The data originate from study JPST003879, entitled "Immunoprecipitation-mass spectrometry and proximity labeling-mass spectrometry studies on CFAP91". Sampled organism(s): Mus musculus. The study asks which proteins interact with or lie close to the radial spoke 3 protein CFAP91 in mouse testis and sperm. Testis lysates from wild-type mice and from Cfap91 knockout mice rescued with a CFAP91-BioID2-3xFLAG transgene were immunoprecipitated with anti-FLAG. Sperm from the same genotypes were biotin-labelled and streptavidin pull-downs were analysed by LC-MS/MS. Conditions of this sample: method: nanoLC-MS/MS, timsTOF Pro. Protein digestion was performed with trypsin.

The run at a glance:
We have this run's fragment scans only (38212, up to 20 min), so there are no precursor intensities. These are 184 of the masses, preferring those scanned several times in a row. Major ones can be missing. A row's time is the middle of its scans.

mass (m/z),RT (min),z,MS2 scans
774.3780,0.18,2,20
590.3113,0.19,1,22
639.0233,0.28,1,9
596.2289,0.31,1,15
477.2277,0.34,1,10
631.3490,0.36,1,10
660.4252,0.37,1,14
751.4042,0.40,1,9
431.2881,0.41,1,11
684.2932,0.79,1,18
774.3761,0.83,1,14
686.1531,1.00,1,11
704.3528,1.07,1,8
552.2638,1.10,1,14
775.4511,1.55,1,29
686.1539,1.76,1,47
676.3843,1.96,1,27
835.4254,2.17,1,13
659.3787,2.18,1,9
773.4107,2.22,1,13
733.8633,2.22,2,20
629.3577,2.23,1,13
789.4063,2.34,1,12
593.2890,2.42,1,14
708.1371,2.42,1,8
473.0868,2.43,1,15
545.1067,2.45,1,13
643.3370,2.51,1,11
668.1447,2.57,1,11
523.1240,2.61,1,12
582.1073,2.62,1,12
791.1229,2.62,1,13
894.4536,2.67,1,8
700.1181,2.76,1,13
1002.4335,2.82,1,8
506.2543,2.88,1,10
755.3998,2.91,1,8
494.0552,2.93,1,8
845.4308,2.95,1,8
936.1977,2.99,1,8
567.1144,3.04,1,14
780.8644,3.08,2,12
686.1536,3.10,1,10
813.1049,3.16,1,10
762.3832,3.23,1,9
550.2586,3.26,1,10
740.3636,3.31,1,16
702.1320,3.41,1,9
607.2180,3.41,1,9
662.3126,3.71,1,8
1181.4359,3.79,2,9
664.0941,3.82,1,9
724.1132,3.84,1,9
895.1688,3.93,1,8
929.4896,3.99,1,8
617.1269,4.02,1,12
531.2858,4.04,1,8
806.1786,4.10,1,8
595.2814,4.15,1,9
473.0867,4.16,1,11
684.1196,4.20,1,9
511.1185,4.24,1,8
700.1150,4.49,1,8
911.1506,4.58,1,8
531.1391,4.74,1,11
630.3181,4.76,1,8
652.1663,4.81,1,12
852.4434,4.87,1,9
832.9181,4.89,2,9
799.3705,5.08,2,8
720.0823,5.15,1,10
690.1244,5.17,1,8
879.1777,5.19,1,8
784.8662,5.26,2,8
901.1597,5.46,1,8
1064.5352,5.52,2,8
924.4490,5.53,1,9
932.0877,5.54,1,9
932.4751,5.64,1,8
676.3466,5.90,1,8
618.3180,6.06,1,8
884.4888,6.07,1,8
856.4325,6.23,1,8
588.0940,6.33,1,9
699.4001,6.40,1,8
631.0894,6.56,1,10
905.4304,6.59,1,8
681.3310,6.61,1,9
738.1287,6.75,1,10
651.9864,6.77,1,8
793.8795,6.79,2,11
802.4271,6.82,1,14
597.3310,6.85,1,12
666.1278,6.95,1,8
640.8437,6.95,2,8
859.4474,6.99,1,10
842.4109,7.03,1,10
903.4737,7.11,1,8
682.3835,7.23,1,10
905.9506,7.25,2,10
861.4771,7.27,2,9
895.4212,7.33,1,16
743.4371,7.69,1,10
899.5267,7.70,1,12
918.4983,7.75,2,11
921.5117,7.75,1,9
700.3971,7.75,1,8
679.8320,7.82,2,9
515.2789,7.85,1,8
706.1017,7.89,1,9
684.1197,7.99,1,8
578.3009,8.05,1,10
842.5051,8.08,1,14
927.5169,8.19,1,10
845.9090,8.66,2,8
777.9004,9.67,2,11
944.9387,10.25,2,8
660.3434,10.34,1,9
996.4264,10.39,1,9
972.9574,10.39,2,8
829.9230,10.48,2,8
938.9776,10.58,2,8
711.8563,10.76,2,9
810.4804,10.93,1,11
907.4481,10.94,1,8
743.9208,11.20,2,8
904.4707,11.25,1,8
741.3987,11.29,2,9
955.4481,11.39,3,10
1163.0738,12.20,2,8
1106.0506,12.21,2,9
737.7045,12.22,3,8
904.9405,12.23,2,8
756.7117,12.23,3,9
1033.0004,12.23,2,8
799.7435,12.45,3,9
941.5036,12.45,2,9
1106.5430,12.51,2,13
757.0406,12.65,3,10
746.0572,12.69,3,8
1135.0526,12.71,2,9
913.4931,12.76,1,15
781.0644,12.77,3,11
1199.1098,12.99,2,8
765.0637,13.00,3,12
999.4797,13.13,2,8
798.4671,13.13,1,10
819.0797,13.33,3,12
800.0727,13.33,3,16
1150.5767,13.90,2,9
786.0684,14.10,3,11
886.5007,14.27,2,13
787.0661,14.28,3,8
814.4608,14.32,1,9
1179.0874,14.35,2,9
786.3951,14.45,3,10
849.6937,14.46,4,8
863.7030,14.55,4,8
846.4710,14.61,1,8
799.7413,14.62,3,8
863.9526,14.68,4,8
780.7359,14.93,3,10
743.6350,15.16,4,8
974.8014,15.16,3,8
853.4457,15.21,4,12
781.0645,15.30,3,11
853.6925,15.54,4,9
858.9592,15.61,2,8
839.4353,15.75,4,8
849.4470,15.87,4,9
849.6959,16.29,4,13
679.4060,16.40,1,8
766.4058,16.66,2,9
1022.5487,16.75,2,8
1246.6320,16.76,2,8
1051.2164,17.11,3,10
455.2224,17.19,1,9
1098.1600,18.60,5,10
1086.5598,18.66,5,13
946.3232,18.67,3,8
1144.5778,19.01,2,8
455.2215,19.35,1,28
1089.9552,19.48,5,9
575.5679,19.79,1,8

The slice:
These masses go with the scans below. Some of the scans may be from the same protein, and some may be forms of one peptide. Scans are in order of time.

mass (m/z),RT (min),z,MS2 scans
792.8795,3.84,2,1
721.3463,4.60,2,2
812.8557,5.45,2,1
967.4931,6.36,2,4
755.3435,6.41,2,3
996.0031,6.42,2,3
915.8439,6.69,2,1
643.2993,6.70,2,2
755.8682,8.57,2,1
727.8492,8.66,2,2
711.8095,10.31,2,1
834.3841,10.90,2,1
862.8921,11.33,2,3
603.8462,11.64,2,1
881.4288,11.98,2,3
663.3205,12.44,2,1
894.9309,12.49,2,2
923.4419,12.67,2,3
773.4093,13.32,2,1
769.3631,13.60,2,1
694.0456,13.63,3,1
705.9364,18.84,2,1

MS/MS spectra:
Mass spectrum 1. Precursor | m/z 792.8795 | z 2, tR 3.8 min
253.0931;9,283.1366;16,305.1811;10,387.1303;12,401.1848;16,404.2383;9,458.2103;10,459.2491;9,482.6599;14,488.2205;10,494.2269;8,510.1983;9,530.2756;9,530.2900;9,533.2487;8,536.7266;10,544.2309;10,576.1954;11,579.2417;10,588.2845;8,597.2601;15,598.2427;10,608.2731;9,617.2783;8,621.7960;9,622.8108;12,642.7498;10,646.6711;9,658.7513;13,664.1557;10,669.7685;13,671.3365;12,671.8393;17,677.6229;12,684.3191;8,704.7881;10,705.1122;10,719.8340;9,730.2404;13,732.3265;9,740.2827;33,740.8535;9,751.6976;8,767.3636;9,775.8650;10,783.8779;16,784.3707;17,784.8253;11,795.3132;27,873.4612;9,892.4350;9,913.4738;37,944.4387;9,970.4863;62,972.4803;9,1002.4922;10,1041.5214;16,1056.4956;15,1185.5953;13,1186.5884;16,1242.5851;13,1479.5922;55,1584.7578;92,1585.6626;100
Peptide matches:
#1 [Carbamidomethyl]-GEVGSGAGPGTQAGPSAK [tentative]
#2 GE[Carbamidomethyl]VGSGAGPGTQAGPSAK [doubtful]
The doubt is over which residue is modified.
Source protein: Ubiquitin carboxyl-terminal hydrolase 19 (Usp19, Q3UJD6), if the peptide is right
Fragment annotation for the first candidate:
| m/z | ion |
|---|---|
| 283.1366 | GAGP internal |
| 305.1811 | y3 |
| 459.2491 | y5 |
| 530.2900 | y6 |
| 544.2309 | b6 |
| 597.2601 | b7-H2O |
| 621.7960 | y15++ |
| 671.3365 | y16++ |
| 671.8393 | y16++ isotope |
| 783.8779 | prec-H2O++ |
| 784.3707 | prec-NH3++ |
| 913.4738 | y10 |
| 970.4863 | y11 |
| 1041.5214 | y12 |
| 1185.5953 | y14 |
| 1186.5884 | y14 isotope |
| 1242.5851 | y15 |

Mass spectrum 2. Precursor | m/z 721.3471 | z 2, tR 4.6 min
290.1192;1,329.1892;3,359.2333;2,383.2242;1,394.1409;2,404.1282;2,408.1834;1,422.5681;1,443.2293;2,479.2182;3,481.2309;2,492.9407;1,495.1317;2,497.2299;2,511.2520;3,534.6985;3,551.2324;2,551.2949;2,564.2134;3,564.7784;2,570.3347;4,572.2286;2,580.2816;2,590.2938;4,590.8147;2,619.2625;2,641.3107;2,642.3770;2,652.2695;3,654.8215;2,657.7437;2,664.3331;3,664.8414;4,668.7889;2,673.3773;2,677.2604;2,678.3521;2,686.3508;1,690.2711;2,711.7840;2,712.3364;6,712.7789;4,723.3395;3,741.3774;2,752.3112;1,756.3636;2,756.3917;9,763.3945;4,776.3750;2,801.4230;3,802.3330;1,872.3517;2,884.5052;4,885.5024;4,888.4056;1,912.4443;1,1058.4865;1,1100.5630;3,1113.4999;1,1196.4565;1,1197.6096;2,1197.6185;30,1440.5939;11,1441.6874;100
Peptide matches:
#1 DEPSEKDALQPGR [confident]
Source protein: Fructose-1,6-bisphosphatase 1 (Fbp1, Q9QXD6) (or a close relative)
Fragment annotation:
| m/z | ion |
|---|---|
| 329.1892 | y3 |
| 570.3347 | y5 |
| 654.8215 | y12-H2O++ |
| 712.3364 | prec-H2O++ |
| 756.3917 | y7 |
| 872.3517 | b8 |
| 884.5052 | y8 |
| 885.5024 | y8 isotope |
| 1100.5630 | y10 |
| 1113.4999 | b10 |
| 1197.6185 | y11 |
| 1441.6874 | prec |

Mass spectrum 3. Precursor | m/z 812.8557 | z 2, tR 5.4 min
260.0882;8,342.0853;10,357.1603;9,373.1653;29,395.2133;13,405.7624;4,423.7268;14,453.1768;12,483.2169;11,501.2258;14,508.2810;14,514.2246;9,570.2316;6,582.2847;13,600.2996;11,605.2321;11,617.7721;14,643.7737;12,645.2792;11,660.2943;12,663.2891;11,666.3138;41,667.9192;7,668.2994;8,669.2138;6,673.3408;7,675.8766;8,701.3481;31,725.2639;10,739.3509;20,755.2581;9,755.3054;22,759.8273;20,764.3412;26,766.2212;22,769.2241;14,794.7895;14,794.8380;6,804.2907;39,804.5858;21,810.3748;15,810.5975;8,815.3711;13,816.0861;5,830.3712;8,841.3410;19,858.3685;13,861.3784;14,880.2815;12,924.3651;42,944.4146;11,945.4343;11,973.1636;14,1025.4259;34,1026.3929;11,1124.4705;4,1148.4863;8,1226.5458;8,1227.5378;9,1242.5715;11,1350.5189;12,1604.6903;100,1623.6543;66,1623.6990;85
Peptide matches:
#1 DGSLQVTC[Carbamidomethyl]TDQDTGK [confident]
Source protein: Heat shock 70 kDa protein 14 (Hspa14, Q99M31)
Fragment annotation:
| m/z | ion |
|---|---|
| 260.0882 | b3 |
| 373.1653 | b4 |
| 483.2169 | b5-H2O |
| 501.2258 | b5 |
| 582.2847 | b6-H2O |
| 600.2996 | b6 |
| 617.7721 | y11-H2O++ |
| 645.2792 | y6-H2O |
| 663.2891 | y6 |
| 701.3481 | b7 |
| 764.3412 | y7 |
| 861.3784 | b8 |
| 924.3651 | y8 |
| 944.4146 | b9-H2O |
| 1025.4259 | y9 |
| 1124.4705 | y10 |

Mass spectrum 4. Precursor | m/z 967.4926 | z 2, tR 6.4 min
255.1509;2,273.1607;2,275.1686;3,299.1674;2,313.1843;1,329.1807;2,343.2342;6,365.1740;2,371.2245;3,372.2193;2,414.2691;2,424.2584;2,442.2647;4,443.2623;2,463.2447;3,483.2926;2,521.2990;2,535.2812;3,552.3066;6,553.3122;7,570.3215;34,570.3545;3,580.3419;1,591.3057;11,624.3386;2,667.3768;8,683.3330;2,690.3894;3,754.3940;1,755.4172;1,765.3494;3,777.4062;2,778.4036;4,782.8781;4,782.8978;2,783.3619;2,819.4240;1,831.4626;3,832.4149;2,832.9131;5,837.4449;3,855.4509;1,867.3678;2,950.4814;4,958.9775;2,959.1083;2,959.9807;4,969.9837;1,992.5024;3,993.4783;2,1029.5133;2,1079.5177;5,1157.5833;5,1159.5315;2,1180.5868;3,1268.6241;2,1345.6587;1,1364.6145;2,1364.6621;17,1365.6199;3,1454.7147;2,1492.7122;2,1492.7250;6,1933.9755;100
Peptide matches:
#1 ASLVAQPSTSSQSVQTSGAK [confident]
Source protein: SAYSvFN domain-containing protein 1 (Saysd1, Q8K190)
Fragment annotation:
| m/z | ion |
|---|---|
| 275.1686 | y3 |
| 299.1674 | VAQ internal |
| 329.1807 | VQT internal |
| 343.2342 | a4 |
| 371.2245 | b4 |
| 414.2691 | a5 |
| 424.2584 | b5-H2O |
| 442.2647 | b5 |
| 463.2447 | y5 |
| 552.3066 | b6-H2O |
| 570.3215 | b6 |
| 591.3057 | y6 |
| 667.3768 | b7 |
| 690.3894 | y7 |
| 754.3940 | b8 |
| 777.4062 | y8 |
| 837.4449 | b9-H2O |
| 855.4509 | b9 |
| 958.9775 | prec-NH3++ |
| 992.5024 | y10 |
| 1029.5133 | b11 |
| 1079.5177 | y11 |
| 1157.5833 | b12 |
| 1180.5868 | y12 |
| 1364.6621 | y14 |
| 1454.7147 | b15-NH3 |
| 1492.7250 | y15 |
| 1933.9755 | prec |

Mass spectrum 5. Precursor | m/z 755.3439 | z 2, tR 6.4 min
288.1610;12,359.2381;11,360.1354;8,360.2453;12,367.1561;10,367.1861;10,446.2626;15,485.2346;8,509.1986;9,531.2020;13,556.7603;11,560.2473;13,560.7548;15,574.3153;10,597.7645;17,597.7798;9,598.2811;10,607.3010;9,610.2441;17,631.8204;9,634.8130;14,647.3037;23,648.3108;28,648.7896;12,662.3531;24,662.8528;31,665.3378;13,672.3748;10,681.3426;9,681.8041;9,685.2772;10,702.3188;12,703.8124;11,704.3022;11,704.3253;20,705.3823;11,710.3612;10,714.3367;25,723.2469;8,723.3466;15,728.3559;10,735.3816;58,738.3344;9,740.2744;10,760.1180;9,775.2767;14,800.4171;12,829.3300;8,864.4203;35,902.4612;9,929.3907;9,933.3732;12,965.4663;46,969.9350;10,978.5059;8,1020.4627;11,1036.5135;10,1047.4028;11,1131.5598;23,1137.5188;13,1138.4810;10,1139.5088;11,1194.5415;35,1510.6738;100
Peptide matches:
#1 ESVGGDTEAM[Oxidation]ASALR [confident]
Source protein: Mannose-6-phosphate isomerase (Mpi, Q924M7)
Fragment annotation:
| m/z | ion |
|---|---|
| 359.2381 | y3 |
| 560.7548 | y11-NH3++ |
| 597.7798 | y12++ |
| 598.2811 | y12++ isotope |
| 647.3037 | y13++ |
| 723.3466 | prec-CH4SO++ |
| 735.3816 | y7 |
| 864.4203 | y8 |
| 965.4663 | y9 |
| 1137.5188 | y11 |
| 1194.5415 | y12 |

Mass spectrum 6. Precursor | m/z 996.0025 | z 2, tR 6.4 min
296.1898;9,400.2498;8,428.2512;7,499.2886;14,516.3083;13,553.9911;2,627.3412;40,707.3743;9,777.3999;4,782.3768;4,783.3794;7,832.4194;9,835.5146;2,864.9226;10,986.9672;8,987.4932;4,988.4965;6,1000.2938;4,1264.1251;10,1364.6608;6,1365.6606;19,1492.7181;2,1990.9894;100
Peptide matches:
#1 [Carbamidomethyl]-ASLVAQPSTSSQSVQTSGAK [tentative]
Source protein: SAYSvFN domain-containing protein 1 (Saysd1, Q8K190), if the peptide is right
Fragment annotation:
| m/z | ion |
|---|---|
| 428.2512 | b4 |
| 499.2886 | b5 |
| 627.3412 | b6 |
| 707.3743 | b7-NH3 |
| 777.3999 | y8 |
| 782.3768 | y16++ |
| 987.4932 | prec-NH3++ |
| 1364.6608 | y14 |
| 1492.7181 | y15 |
| 1990.9894 | prec |

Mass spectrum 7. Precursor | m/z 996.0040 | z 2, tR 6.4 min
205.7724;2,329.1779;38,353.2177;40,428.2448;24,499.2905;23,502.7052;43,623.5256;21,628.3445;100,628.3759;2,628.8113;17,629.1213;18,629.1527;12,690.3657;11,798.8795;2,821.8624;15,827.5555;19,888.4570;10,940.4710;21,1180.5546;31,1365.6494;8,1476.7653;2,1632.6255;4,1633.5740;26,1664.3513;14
Peptide matches:
#1 [Carbamidomethyl]-ASLVAQPSTSSQSVQTSGAK [tentative]
Source protein: SAYSvFN domain-containing protein 1 (Saysd1, Q8K190), if the peptide is right
Fragment annotation:
| m/z | ion |
|---|---|
| 329.1779 | b3 |
| 428.2448 | b4 |
| 499.2905 | b5 |
| 690.3657 | y7 |
| 888.4570 | y18++ |
| 1180.5546 | y12 |

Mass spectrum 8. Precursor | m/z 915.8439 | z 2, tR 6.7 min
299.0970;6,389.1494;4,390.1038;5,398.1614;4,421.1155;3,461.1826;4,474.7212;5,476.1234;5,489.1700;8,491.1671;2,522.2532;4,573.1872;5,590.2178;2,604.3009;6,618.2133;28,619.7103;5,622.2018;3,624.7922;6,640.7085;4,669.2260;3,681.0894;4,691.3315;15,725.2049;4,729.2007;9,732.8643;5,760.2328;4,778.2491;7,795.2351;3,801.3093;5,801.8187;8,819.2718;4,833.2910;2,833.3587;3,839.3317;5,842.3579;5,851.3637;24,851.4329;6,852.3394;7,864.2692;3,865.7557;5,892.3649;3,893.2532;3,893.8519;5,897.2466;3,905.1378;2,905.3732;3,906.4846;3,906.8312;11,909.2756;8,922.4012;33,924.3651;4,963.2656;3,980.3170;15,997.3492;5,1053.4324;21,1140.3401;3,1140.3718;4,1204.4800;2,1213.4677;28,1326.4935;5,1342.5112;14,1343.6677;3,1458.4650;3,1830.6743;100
Peptide matches:
#1 [Carbamidomethyl]-GDC[Carbamidomethyl]VEC[Carbamidomethyl]MAC[Carbamidomethyl]SDNTVR [leaning]
#2 GD[Carbamidomethyl]C[Carbamidomethyl]VEC[Carbamidomethyl]MAC[Carbamidomethyl]SDNTVR [doubtful]
The doubt is over which residue is modified.
Source protein: Mannose-6-phosphate isomerase (Mpi, Q924M7), if the peptide is right
Fragment annotation for the first candidate:
| m/z | ion |
|---|---|
| 389.1494 | C[Carbamidomethyl]VE internal |
| 390.1038 | b3 |
| 421.1155 | EC[Carbamidomethyl]M internal |
| 489.1700 | b4 |
| 590.2178 | a5 |
| 604.3009 | y5 |
| 618.2133 | b5 |
| 691.3315 | y6 |
| 760.2328 | b6-H2O |
| 778.2491 | b6 |
| 801.3093 | y13++ |
| 833.3587 | y7-H2O |
| 851.3637 | y7 |
| 905.3732 | y8-NH3 |
| 906.8312 | prec-H2O++ |
| 909.2756 | b7 |
| 922.4012 | y8 |
| 980.3170 | b8 |
| 1053.4324 | y9 |
| 1140.3718 | b9 |
| 1213.4677 | y10 |
| 1342.5112 | y11 |
| 1830.6743 | prec |

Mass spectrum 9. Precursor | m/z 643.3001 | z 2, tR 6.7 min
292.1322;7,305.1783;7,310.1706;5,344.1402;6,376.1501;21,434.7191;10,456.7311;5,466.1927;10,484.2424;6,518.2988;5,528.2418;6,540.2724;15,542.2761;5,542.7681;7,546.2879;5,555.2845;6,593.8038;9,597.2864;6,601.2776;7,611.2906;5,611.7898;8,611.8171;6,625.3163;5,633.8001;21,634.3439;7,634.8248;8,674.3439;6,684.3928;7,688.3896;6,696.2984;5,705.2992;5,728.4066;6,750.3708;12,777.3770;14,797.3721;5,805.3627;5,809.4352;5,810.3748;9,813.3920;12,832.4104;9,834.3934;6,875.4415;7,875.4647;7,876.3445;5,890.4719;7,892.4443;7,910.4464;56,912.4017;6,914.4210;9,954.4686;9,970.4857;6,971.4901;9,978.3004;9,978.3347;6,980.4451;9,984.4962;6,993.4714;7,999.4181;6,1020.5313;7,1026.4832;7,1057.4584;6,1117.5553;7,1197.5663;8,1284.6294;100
Peptide matches:
#1 M[Oxidation]EVPSSVTEYK [fairly confident]
Source protein: Mannose-6-phosphate isomerase (Mpi, Q924M7)
Fragment annotation:
| m/z | ion |
|---|---|
| 310.1706 | y2 |
| 376.1501 | b3 |
| 813.3920 | y7 |
| 892.4443 | y8-H2O |
| 910.4464 | y8 |

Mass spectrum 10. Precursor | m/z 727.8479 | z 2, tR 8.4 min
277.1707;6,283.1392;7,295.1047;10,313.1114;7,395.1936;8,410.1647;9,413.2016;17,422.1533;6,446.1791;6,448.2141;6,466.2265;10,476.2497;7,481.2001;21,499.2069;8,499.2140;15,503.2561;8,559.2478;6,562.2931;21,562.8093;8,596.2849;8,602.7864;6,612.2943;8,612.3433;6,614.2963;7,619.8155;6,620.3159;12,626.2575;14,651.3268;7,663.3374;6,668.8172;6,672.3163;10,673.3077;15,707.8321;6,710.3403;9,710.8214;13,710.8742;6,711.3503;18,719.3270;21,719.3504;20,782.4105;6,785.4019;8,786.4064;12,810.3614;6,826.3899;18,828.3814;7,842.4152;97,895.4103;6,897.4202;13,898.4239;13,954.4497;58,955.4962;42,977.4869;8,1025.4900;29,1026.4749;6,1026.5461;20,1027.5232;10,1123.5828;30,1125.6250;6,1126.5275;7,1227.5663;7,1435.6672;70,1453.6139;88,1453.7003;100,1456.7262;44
Peptide matches:
#1 ESNPALGIDC[Carbamidomethyl]LHK with an M+1 precursor [leaning]
#2 ESN[Deamidated]PALGIDC[Carbamidomethyl]LHK [doubtful]
Deamidation and a 13C precursor both add about 1 Da.
Source protein: T-complex protein 1 subunit epsilon (Cct5, P80316)
Fragment annotation for the first candidate:
| m/z | ion |
|---|---|
| 283.1392 | NPA internal |
| 313.1114 | b3-H2O |
| 410.1647 | b4-H2O |
| 413.2016 | y7-NH3++ |
| 481.2001 | b5-H2O |
| 499.2140 | b5 |
| 562.2931 | y10++ |
| 612.2943 | b6 |
| 672.3163 | y5 |
| 782.4105 | b8 |
| 785.4019 | y6 |
| 786.4064 | y6 isotope |
| 842.4152 | y7 |
| 897.4202 | b9 |
| 898.4239 | b9 isotope |
| 955.4962 | y8 |
| 1026.5461 | y9 |
| 1123.5828 | y10 |
| 1453.7003 | prec |

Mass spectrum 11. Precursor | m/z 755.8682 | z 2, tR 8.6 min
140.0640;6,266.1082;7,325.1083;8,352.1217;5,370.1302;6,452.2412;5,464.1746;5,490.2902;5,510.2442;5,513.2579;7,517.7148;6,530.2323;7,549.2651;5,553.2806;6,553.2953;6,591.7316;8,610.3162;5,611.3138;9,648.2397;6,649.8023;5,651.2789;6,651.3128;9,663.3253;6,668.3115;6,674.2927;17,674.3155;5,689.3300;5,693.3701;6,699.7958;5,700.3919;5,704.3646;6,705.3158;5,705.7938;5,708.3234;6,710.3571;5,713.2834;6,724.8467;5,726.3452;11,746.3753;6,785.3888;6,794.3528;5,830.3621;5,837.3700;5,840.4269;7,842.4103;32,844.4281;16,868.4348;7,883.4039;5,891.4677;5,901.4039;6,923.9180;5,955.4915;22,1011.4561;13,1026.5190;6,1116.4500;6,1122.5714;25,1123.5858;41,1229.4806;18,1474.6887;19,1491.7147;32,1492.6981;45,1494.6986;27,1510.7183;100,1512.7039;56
Peptide matches:
#1 [Carbamidomethyl]-ESNPALGIDC[Carbamidomethyl]LHK [doubtful]
#2 E[Carbamidomethyl]SNPALGIDC[Carbamidomethyl]LHK [doubtful]
The doubt is over which residue is modified.
Source protein: T-complex protein 1 subunit epsilon (Cct5, P80316), if the peptide is right
Fragment annotation for the first candidate:
| m/z | ion |
|---|---|
| 370.1302 | b3-H2O |
| 553.2953 | y10-H2O++ |
| 610.3162 | y11-H2O++ |
| 674.2927 | b12-NH3++ |
| 708.3234 | b7-H2O |
| 785.3888 | y6 |
| 842.4103 | y7 |
| 955.4915 | y8 |
| 1026.5190 | y9 |
| 1123.5858 | y10 |
| 1510.7183 | prec |

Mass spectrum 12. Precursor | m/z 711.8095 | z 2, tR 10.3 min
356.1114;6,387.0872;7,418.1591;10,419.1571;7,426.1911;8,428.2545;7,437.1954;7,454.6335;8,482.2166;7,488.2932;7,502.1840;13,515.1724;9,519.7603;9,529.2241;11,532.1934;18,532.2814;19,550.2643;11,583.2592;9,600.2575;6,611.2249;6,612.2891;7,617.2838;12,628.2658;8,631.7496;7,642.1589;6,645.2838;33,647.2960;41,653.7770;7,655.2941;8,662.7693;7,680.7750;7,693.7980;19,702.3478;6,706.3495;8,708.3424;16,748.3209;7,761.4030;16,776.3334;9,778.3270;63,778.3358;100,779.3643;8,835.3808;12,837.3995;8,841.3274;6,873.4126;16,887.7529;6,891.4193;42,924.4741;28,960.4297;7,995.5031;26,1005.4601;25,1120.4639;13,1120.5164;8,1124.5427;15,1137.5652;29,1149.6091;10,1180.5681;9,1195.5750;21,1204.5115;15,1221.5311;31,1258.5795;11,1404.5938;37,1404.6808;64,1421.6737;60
Peptide matches:
#1 [Carbamidomethyl]-GSTDNLMDDIER [tentative]
Source protein: T-complex protein 1 subunit theta (Cct8, P42932), if the peptide is right
Fragment annotation:
| m/z | ion |
|---|---|
| 418.1591 | b4 |
| 515.1724 | b5-NH3 |
| 532.1934 | b5 |
| 532.2814 | y4 |
| 617.2838 | a6 |
| 628.2658 | b6-NH3 |
| 645.2838 | b6 |
| 647.2960 | y5 |
| 748.3209 | a7 |
| 776.3334 | b7 |
| 778.3358 | y6 |
| 873.4126 | y7-H2O |
| 891.4193 | y7 |
| 1005.4601 | y8 |
| 1204.5115 | y10-NH3 |
| 1221.5311 | y10 |

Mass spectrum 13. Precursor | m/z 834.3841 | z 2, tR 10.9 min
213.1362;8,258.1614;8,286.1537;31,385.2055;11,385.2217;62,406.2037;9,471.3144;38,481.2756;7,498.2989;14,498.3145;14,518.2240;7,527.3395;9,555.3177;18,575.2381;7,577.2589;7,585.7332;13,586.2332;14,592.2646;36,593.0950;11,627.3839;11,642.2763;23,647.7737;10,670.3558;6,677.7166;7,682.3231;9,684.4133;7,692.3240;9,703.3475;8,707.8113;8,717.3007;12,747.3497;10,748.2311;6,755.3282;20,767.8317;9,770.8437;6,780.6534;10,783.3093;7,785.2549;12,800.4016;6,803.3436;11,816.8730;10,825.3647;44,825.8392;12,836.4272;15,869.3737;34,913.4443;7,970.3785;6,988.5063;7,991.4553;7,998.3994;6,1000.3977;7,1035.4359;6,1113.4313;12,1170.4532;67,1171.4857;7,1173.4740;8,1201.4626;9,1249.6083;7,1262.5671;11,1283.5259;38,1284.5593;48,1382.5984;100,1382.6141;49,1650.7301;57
Peptide matches:
#1 WVVIGDENYGEGSSR [confident]
Source protein: Aconitate hydratase, mitochondrial (Aco2, Q99KI0)
Fragment annotation:
| m/z | ion |
|---|---|
| 258.1614 | a2 |
| 286.1537 | b2 |
| 385.2055 | VIGD internal |
| 385.2217 | b3 |
| 406.2037 | y4 |
| 498.3145 | b4 |
| 518.2240 | y5-NH3 |
| 575.2381 | y6-NH3 |
| 585.7332 | y11++ |
| 586.2332 | y11++ isotope |
| 592.2646 | y6 |
| 642.2763 | y12++ |
| 670.3558 | b6 |
| 755.3282 | y7 |
| 869.3737 | y8 |
| 913.4443 | b8 |
| 998.3994 | y9 |
| 1113.4313 | y10 |
| 1170.4532 | y11 |
| 1262.5671 | b11 |
| 1283.5259 | y12 |
| 1382.6141 | y13 |

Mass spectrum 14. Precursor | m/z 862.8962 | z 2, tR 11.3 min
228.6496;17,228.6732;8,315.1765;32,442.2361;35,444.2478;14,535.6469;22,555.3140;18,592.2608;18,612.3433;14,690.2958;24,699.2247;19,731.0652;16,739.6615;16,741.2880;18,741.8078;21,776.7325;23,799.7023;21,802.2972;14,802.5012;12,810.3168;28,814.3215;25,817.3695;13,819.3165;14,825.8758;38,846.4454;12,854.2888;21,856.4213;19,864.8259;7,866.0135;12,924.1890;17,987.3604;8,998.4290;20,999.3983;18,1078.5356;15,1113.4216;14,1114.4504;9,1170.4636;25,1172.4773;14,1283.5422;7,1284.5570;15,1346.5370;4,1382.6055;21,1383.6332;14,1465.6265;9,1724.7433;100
Against scan 13, the neutral mass is about 57.02 Da heavier. The peaks in common include that scan's y6, y10, y11, y12 and y13. Shifted by that mass: that scan's b3 to 442.2361.
Peptide matches:
#1 [Carbamidomethyl]-WVVIGDENYGEGSSR [leaning]
Source protein: Aconitate hydratase, mitochondrial (Aco2, Q99KI0), if the peptide is right
Fragment annotation:
| m/z | ion |
|---|---|
| 315.1765 | a2 |
| 442.2361 | b3 |
| 555.3140 | b4 |
| 592.2608 | y6 |
| 612.3433 | b5 |
| 856.4213 | b7 |
| 998.4290 | y9 |
| 1113.4216 | y10 |
| 1170.4636 | y11 |
| 1283.5422 | y12 |
| 1382.6055 | y13 |

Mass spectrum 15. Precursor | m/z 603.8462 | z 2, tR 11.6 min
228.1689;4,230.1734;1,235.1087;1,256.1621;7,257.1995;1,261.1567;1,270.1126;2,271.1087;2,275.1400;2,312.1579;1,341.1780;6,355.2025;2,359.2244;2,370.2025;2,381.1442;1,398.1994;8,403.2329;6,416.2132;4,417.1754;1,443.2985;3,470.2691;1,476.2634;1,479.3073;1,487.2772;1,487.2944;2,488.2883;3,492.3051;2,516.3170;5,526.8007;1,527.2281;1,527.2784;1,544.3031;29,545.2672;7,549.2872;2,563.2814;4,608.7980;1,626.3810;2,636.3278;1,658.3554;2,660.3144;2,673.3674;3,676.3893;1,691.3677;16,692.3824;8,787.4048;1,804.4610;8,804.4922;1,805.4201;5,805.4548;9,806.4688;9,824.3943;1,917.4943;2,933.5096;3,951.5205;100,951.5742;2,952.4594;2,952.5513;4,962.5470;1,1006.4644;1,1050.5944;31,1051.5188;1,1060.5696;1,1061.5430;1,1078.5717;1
Peptide matches:
#1 [Carbamidomethyl]-VVFIFGPDKK [fairly confident]
Source protein: Peroxiredoxin-6 (Prdx6, O08709)
Fragment annotation:
| m/z | ion |
|---|---|
| 228.1689 | a2 |
| 256.1621 | b2 |
| 261.1567 | FI internal |
| 341.1780 | PDK internal |
| 398.1994 | GPDK internal |
| 403.2329 | b3 |
| 417.1754 | FGPD internal |
| 470.2691 | y4-NH3 |
| 476.2634 | y8++ |
| 487.2944 | y4 |
| 516.3170 | b4 |
| 527.2784 | y5-NH3 |
| 544.3031 | y5 |
| 673.3674 | y6-H2O |
| 691.3677 | y6 |
| 804.4610 | y7 |
| 933.5096 | y8-H2O |
| 951.5205 | y8 |
| 1050.5944 | y9 |
| 1060.5696 | b9 |

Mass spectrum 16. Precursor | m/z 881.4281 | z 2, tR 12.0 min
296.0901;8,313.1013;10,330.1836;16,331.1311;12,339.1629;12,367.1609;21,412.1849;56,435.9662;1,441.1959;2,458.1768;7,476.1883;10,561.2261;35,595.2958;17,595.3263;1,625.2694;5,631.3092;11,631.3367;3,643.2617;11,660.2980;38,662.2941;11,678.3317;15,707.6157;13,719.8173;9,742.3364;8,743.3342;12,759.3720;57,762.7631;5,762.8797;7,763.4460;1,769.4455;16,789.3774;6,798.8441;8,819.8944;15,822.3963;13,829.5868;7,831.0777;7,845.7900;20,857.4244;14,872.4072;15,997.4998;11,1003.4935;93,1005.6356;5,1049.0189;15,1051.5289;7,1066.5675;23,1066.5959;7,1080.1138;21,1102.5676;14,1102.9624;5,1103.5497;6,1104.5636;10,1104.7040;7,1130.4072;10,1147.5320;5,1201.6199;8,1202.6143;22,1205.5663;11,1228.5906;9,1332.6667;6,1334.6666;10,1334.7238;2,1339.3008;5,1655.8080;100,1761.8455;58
Peptide matches:
#1 [Carbamidomethyl]-GESVMVVPTLSEEEAK [tentative]
Source protein: Peroxiredoxin-6 (Prdx6, O08709), if the peptide is right
Fragment annotation:
| m/z | ion |
|---|---|
| 330.1836 | VMV internal |
| 331.1311 | b3 |
| 412.1849 | b4-H2O |
| 561.2261 | b5 |
| 660.2980 | b6 |
| 759.3720 | b7 |
| 1003.4935 | y9 |
| 1102.5676 | y10 |
| 1201.6199 | y11 |
| 1332.6667 | y12 |
| 1761.8455 | prec |

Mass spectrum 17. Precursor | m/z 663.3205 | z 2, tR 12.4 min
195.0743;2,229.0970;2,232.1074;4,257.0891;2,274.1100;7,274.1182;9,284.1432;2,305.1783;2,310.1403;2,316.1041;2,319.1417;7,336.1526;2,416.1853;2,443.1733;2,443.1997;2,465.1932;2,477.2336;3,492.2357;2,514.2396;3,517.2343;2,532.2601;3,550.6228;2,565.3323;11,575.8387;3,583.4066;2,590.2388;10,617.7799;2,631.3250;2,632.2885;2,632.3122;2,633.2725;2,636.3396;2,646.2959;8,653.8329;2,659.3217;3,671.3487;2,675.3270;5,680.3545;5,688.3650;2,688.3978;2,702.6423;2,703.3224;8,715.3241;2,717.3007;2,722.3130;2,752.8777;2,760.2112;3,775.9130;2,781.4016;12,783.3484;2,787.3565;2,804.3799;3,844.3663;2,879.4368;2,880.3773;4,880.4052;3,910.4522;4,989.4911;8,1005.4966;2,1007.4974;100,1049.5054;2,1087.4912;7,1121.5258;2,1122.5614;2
Peptide matches:
#1 [Carbamidomethyl]-FNPETDFLTGK [fairly confident]
Source protein: Aconitate hydratase, mitochondrial (Aco2, Q99KI0)
Fragment annotation:
| m/z | ion |
|---|---|
| 305.1783 | y3 |
| 319.1417 | b2 |
| 416.1853 | b3 |
| 443.1733 | PETD internal |
| 477.2336 | TDFL internal |
| 565.3323 | y5 |
| 590.2388 | PETDF internal |
| 646.2959 | b5 |
| 680.3545 | y6 |
| 703.3224 | PETDFL internal |
| 781.4016 | y7 |
| 910.4522 | y8 |
| 989.4911 | y9-H2O |
| 1007.4974 | y9 |
| 1121.5258 | y10 |

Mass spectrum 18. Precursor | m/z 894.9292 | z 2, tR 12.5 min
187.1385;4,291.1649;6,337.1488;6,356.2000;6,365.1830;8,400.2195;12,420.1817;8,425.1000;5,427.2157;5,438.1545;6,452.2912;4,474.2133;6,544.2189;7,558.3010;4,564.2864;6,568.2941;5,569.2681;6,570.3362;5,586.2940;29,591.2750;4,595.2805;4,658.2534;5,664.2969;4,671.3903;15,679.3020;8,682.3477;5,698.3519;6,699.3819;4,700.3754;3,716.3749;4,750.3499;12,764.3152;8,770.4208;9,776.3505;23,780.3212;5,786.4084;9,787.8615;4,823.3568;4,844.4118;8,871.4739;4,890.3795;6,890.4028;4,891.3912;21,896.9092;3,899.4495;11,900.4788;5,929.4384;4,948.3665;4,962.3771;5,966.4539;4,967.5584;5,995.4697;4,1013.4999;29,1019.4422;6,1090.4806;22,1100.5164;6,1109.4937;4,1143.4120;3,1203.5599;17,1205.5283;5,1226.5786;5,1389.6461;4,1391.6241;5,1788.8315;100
Peptide matches:
#1 TLGQWIAENPDC[Carbamidomethyl]LGSK [confident]
Source protein: Mannose-6-phosphate isomerase (Mpi, Q924M7)
Fragment annotation:
| m/z | ion |
|---|---|
| 291.1649 | y3 |
| 400.2195 | b4 |
| 558.3010 | a5 |
| 564.2864 | y5 |
| 568.2941 | b5-H2O |
| 569.2681 | b5-NH3 |
| 586.2940 | b5 |
| 679.3020 | y6 |
| 682.3477 | b6-NH3 |
| 699.3819 | b6 |
| 750.3499 | y13-H2O++ |
| 770.4208 | b7 |
| 776.3505 | y7 |
| 787.8615 | y14++ |
| 844.4118 | y15++ |
| 890.4028 | y8 |
| 899.4495 | b8 |
| 1013.4999 | b9 |
| 1019.4422 | y9 |
| 1090.4806 | y10 |
| 1203.5599 | y11 |
| 1389.6461 | y12 |

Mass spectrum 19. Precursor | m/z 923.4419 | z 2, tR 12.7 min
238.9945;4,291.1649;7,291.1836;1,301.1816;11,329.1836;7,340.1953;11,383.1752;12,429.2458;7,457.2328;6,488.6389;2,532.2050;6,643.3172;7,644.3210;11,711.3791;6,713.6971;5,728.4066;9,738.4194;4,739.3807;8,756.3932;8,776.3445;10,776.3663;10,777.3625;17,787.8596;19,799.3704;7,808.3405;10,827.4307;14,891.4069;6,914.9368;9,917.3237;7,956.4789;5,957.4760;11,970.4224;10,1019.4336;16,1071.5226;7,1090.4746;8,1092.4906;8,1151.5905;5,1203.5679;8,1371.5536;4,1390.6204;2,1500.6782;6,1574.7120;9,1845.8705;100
Relative to scan 18, this peptide measures about 57.03 Da heavier. Recurring here: scan 18's y3, y7, y9, y10, y11 and y14++. Moved by the same mass: scan 18's b5 to 643.3172, b6 to 756.3932, b7 to 827.4307, b8 to 956.4789.
Peptide matches:
#1 [Carbamidomethyl]-TLGQWIAENPDC[Carbamidomethyl]LGSK [leaning]
Source protein: Mannose-6-phosphate isomerase (Mpi, Q924M7), if the peptide is right
Fragment annotation:
| m/z | ion |
|---|---|
| 291.1649 | y3 |
| 301.1816 | a3 |
| 329.1836 | b3 |
| 457.2328 | b4 |
| 643.3172 | b5 |
| 728.4066 | a6 |
| 739.3807 | b6-NH3 |
| 756.3932 | b6 |
| 776.3663 | y7 |
| 787.8596 | y14++ |
| 827.4307 | b7 |
| 914.9368 | prec-NH3++ |
| 956.4789 | b8 |
| 1019.4336 | y9 |
| 1090.4746 | y10 |
| 1203.5679 | y11 |
| 1500.6782 | y13-NH3 |
| 1574.7120 | y14 |
| 1845.8705 | prec |

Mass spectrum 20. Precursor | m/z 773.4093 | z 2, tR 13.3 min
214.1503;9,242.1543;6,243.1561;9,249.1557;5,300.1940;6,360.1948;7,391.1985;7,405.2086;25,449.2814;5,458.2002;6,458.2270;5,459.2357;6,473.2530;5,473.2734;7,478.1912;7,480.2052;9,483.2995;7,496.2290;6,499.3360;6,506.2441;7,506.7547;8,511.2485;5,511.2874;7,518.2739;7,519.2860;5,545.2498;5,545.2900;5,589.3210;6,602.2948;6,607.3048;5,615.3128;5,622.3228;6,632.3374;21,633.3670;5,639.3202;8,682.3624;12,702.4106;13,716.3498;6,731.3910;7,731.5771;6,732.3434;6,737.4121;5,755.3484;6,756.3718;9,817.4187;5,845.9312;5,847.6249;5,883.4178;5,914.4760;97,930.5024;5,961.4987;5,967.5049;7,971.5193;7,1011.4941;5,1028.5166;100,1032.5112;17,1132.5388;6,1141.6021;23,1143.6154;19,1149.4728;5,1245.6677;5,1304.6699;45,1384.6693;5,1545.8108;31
Peptide matches:
#1 [Carbamidomethyl]-LAYINPDLALEEK [leaning]
Source protein: Stress-induced-phosphoprotein 1 (Stip1, Q60864), if the peptide is right
Fragment annotation:
| m/z | ion |
|---|---|
| 214.1503 | a2 |
| 242.1543 | b2 |
| 405.2086 | b3 |
| 506.2441 | y9-NH3++ |
| 518.2739 | y4 |
| 589.3210 | y5 |
| 615.3128 | b5-NH3 |
| 632.3374 | b5 |
| 702.4106 | y6 |
| 817.4187 | y7 |
| 914.4760 | y8 |
| 1011.4941 | y9-NH3 |
| 1028.5166 | y9 |
| 1141.6021 | y10 |
| 1304.6699 | y11 |
| 1545.8108 | prec |

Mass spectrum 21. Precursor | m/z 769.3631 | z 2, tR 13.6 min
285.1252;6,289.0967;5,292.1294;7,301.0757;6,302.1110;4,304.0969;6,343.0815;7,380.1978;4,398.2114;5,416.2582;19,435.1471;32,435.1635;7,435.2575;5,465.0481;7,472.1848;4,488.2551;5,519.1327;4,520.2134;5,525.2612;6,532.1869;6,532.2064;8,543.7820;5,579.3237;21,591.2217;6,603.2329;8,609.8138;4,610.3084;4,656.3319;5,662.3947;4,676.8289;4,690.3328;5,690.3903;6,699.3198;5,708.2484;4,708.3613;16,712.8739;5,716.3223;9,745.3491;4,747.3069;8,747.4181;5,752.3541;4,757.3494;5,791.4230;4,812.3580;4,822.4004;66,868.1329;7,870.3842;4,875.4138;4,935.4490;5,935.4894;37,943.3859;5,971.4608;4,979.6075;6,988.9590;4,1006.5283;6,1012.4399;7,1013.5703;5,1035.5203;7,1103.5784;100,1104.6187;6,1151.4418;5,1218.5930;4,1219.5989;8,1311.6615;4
Peptide matches:
#1 [Carbamidomethyl]-DFDPAINEYLQR [leaning]
#2 D[Carbamidomethyl]FDPAINEYLQR [doubtful]
The doubt is over which residue is modified.
Source protein: Fructose-1,6-bisphosphatase 1 (Fbp1, Q9QXD6), if the peptide is right
Fragment annotation for the first candidate:
| m/z | ion |
|---|---|
| 292.1294 | a2 |
| 302.1110 | b2-H2O |
| 416.2582 | y3 |
| 435.1471 | b3 |
| 525.2612 | PAINE internal |
| 532.2064 | b4 |
| 543.7820 | y9-NH3++ |
| 579.3237 | y4 |
| 603.2329 | b5 |
| 609.8138 | y10++ |
| 708.3613 | y5 |
| 716.3223 | b6 |
| 812.3580 | b7-H2O |
| 822.4004 | y6 |
| 935.4894 | y7 |
| 1006.5283 | y8 |
| 1103.5784 | y9 |
| 1218.5930 | y10 |

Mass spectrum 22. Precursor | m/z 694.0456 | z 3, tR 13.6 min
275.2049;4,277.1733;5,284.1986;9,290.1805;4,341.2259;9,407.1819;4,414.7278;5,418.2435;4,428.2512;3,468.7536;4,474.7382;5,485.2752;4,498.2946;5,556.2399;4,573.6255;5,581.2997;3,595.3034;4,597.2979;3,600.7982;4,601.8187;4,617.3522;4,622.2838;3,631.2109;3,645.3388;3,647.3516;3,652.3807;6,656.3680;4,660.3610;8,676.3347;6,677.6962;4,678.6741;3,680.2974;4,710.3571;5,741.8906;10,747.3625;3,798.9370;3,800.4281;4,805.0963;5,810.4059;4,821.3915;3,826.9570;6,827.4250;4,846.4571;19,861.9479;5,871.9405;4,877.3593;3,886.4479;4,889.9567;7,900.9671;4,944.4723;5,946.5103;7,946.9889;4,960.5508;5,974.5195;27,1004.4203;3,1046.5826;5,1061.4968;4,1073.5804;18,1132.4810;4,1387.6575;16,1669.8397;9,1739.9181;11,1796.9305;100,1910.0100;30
Peptide matches:
#1 [Carbamidomethyl]-ILGSGIYSSSVLHGMVFKK [fairly confident]
Source protein: T-complex protein 1 subunit theta (Cct8, P42932)
Fragment annotation:
| m/z | ion |
|---|---|
| 275.2049 | y2 |
| 284.1986 | b2 |
| 428.2512 | b4 |
| 485.2752 | b5 |
| 652.3807 | y5 |
| 660.3610 | y12++ |
| 741.8906 | y13++ |
| 826.9570 | y15++ |
| 846.4571 | y7 |
| 861.9479 | y16-NH3++ |
| 889.9567 | y17-H2O++ |
| 946.5103 | y18-H2O++ |
| 946.9889 | y18-NH3++ |
| 1739.9181 | y16 |
| 1796.9305 | y17 |
| 1910.0100 | y18 |

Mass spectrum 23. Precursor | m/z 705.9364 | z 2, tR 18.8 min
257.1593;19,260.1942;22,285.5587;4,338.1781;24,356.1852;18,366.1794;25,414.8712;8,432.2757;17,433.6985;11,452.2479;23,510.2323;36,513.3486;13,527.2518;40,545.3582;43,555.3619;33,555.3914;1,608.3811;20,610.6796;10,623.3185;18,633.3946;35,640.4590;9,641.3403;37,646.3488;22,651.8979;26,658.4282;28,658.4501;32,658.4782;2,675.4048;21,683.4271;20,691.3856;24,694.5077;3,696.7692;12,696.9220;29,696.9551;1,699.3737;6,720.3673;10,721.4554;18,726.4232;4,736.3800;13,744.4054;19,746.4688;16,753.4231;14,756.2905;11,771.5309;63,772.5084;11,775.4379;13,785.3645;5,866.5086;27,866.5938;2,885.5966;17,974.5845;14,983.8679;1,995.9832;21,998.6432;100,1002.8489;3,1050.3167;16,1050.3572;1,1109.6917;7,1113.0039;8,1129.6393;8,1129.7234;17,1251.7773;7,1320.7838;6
Peptide matches:
#1 [Carbamidomethyl]-NLQNLLILTAIK [leaning]
Source protein: Clathrin heavy chain 1 (Cltc, Q68FD5), if the peptide is right
Fragment annotation:
| m/z | ion |
|---|---|
| 257.1593 | a2 |
| 260.1942 | y2 |
| 432.2757 | y4 |
| 510.2323 | b4-NH3 |
| 527.2518 | b4 |
| 545.3582 | y5 |
| 623.3185 | b5-NH3 |
| 658.4501 | y6 |
| 696.9220 | prec-H2O++ |
| 736.3800 | b6-NH3 |
| 753.4231 | b6 |
| 771.5309 | y7 |
| 866.5086 | b7 |
| 866.5938 | y8-H2O |
| 998.6432 | y9 |
| 1109.6917 | y10-NH3 |

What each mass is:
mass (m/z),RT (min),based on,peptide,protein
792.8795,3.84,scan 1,[Carbamidomethyl]-GEVGSGAGPGTQAGPSAK (only a guess),"Usp19, if the peptide is right"
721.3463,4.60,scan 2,DEPSEKDALQPGR,Fbp1 (or a close relative)
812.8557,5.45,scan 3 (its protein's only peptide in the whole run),DGSLQVTC[Carbamidomethyl]TDQDTGK,Hspa14 (rests on one peptide)
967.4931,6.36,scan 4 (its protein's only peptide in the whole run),ASLVAQPSTSSQSVQTSGAK,Saysd1 (rests on one peptide)
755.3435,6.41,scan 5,ESVGGDTEAM[Oxidation]ASALR,Mpi
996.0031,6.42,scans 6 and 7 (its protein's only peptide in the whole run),[Carbamidomethyl]-ASLVAQPSTSSQSVQTSGAK (only a guess),"Saysd1, if the peptide is right (rests on one peptide)"
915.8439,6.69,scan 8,[Carbamidomethyl]-GDC[Carbamidomethyl]VEC[Carbamidomethyl]MAC[Carbamidomethyl]SDNTVR (uncertain),"Mpi, if the peptide is right"
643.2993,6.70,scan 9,M[Oxidation]EVPSSVTEYK,Mpi
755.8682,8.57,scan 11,[Carbamidomethyl]-ESNPALGIDC[Carbamidomethyl]LHK (only a guess),"Cct5, if the peptide is right"
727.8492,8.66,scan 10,ESNPALGIDC[Carbamidomethyl]LHK with an M+1 precursor (uncertain),Cct5
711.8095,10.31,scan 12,[Carbamidomethyl]-GSTDNLMDDIER (uncertain),"Cct8, if the peptide is right"
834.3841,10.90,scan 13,WVVIGDENYGEGSSR,Aco2
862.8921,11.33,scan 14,[Carbamidomethyl]-WVVIGDENYGEGSSR (uncertain),"Aco2, if the peptide is right"
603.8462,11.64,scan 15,[Carbamidomethyl]-VVFIFGPDKK,Prdx6
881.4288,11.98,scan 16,[Carbamidomethyl]-GESVMVVPTLSEEEAK (only a guess),"Prdx6, if the peptide is right"
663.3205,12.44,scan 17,[Carbamidomethyl]-FNPETDFLTGK,Aco2
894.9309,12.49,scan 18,TLGQWIAENPDC[Carbamidomethyl]LGSK,Mpi
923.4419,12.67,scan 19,[Carbamidomethyl]-TLGQWIAENPDC[Carbamidomethyl]LGSK (uncertain),"Mpi, if the peptide is right"
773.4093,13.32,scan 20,[Carbamidomethyl]-LAYINPDLALEEK (uncertain),"Stip1, if the peptide is right"
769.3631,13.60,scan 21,[Carbamidomethyl]-DFDPAINEYLQR (uncertain),"Fbp1, if the peptide is right"
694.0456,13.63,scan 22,[Carbamidomethyl]-ILGSGIYSSSVLHGMVFKK,Cct8
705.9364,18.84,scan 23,[Carbamidomethyl]-NLQNLLILTAIK (uncertain),"Cltc, if the peptide is right"

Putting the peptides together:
- Scans 5, 9 and 18: 3 peptides of Mannose-6-phosphate isomerase (Mpi, Q924M7). These scans cover residues 70-85, 181-195 and 350-360 of its 423 residues. Scans 8 and 19 may belong here too.
- Scans 13 and 17: 2 peptides of Aconitate hydratase, mitochondrial (Aco2, Q99KI0). These scans cover residues 507-517 and 657-671 of its 780 residues. Scan 14 may belong here too.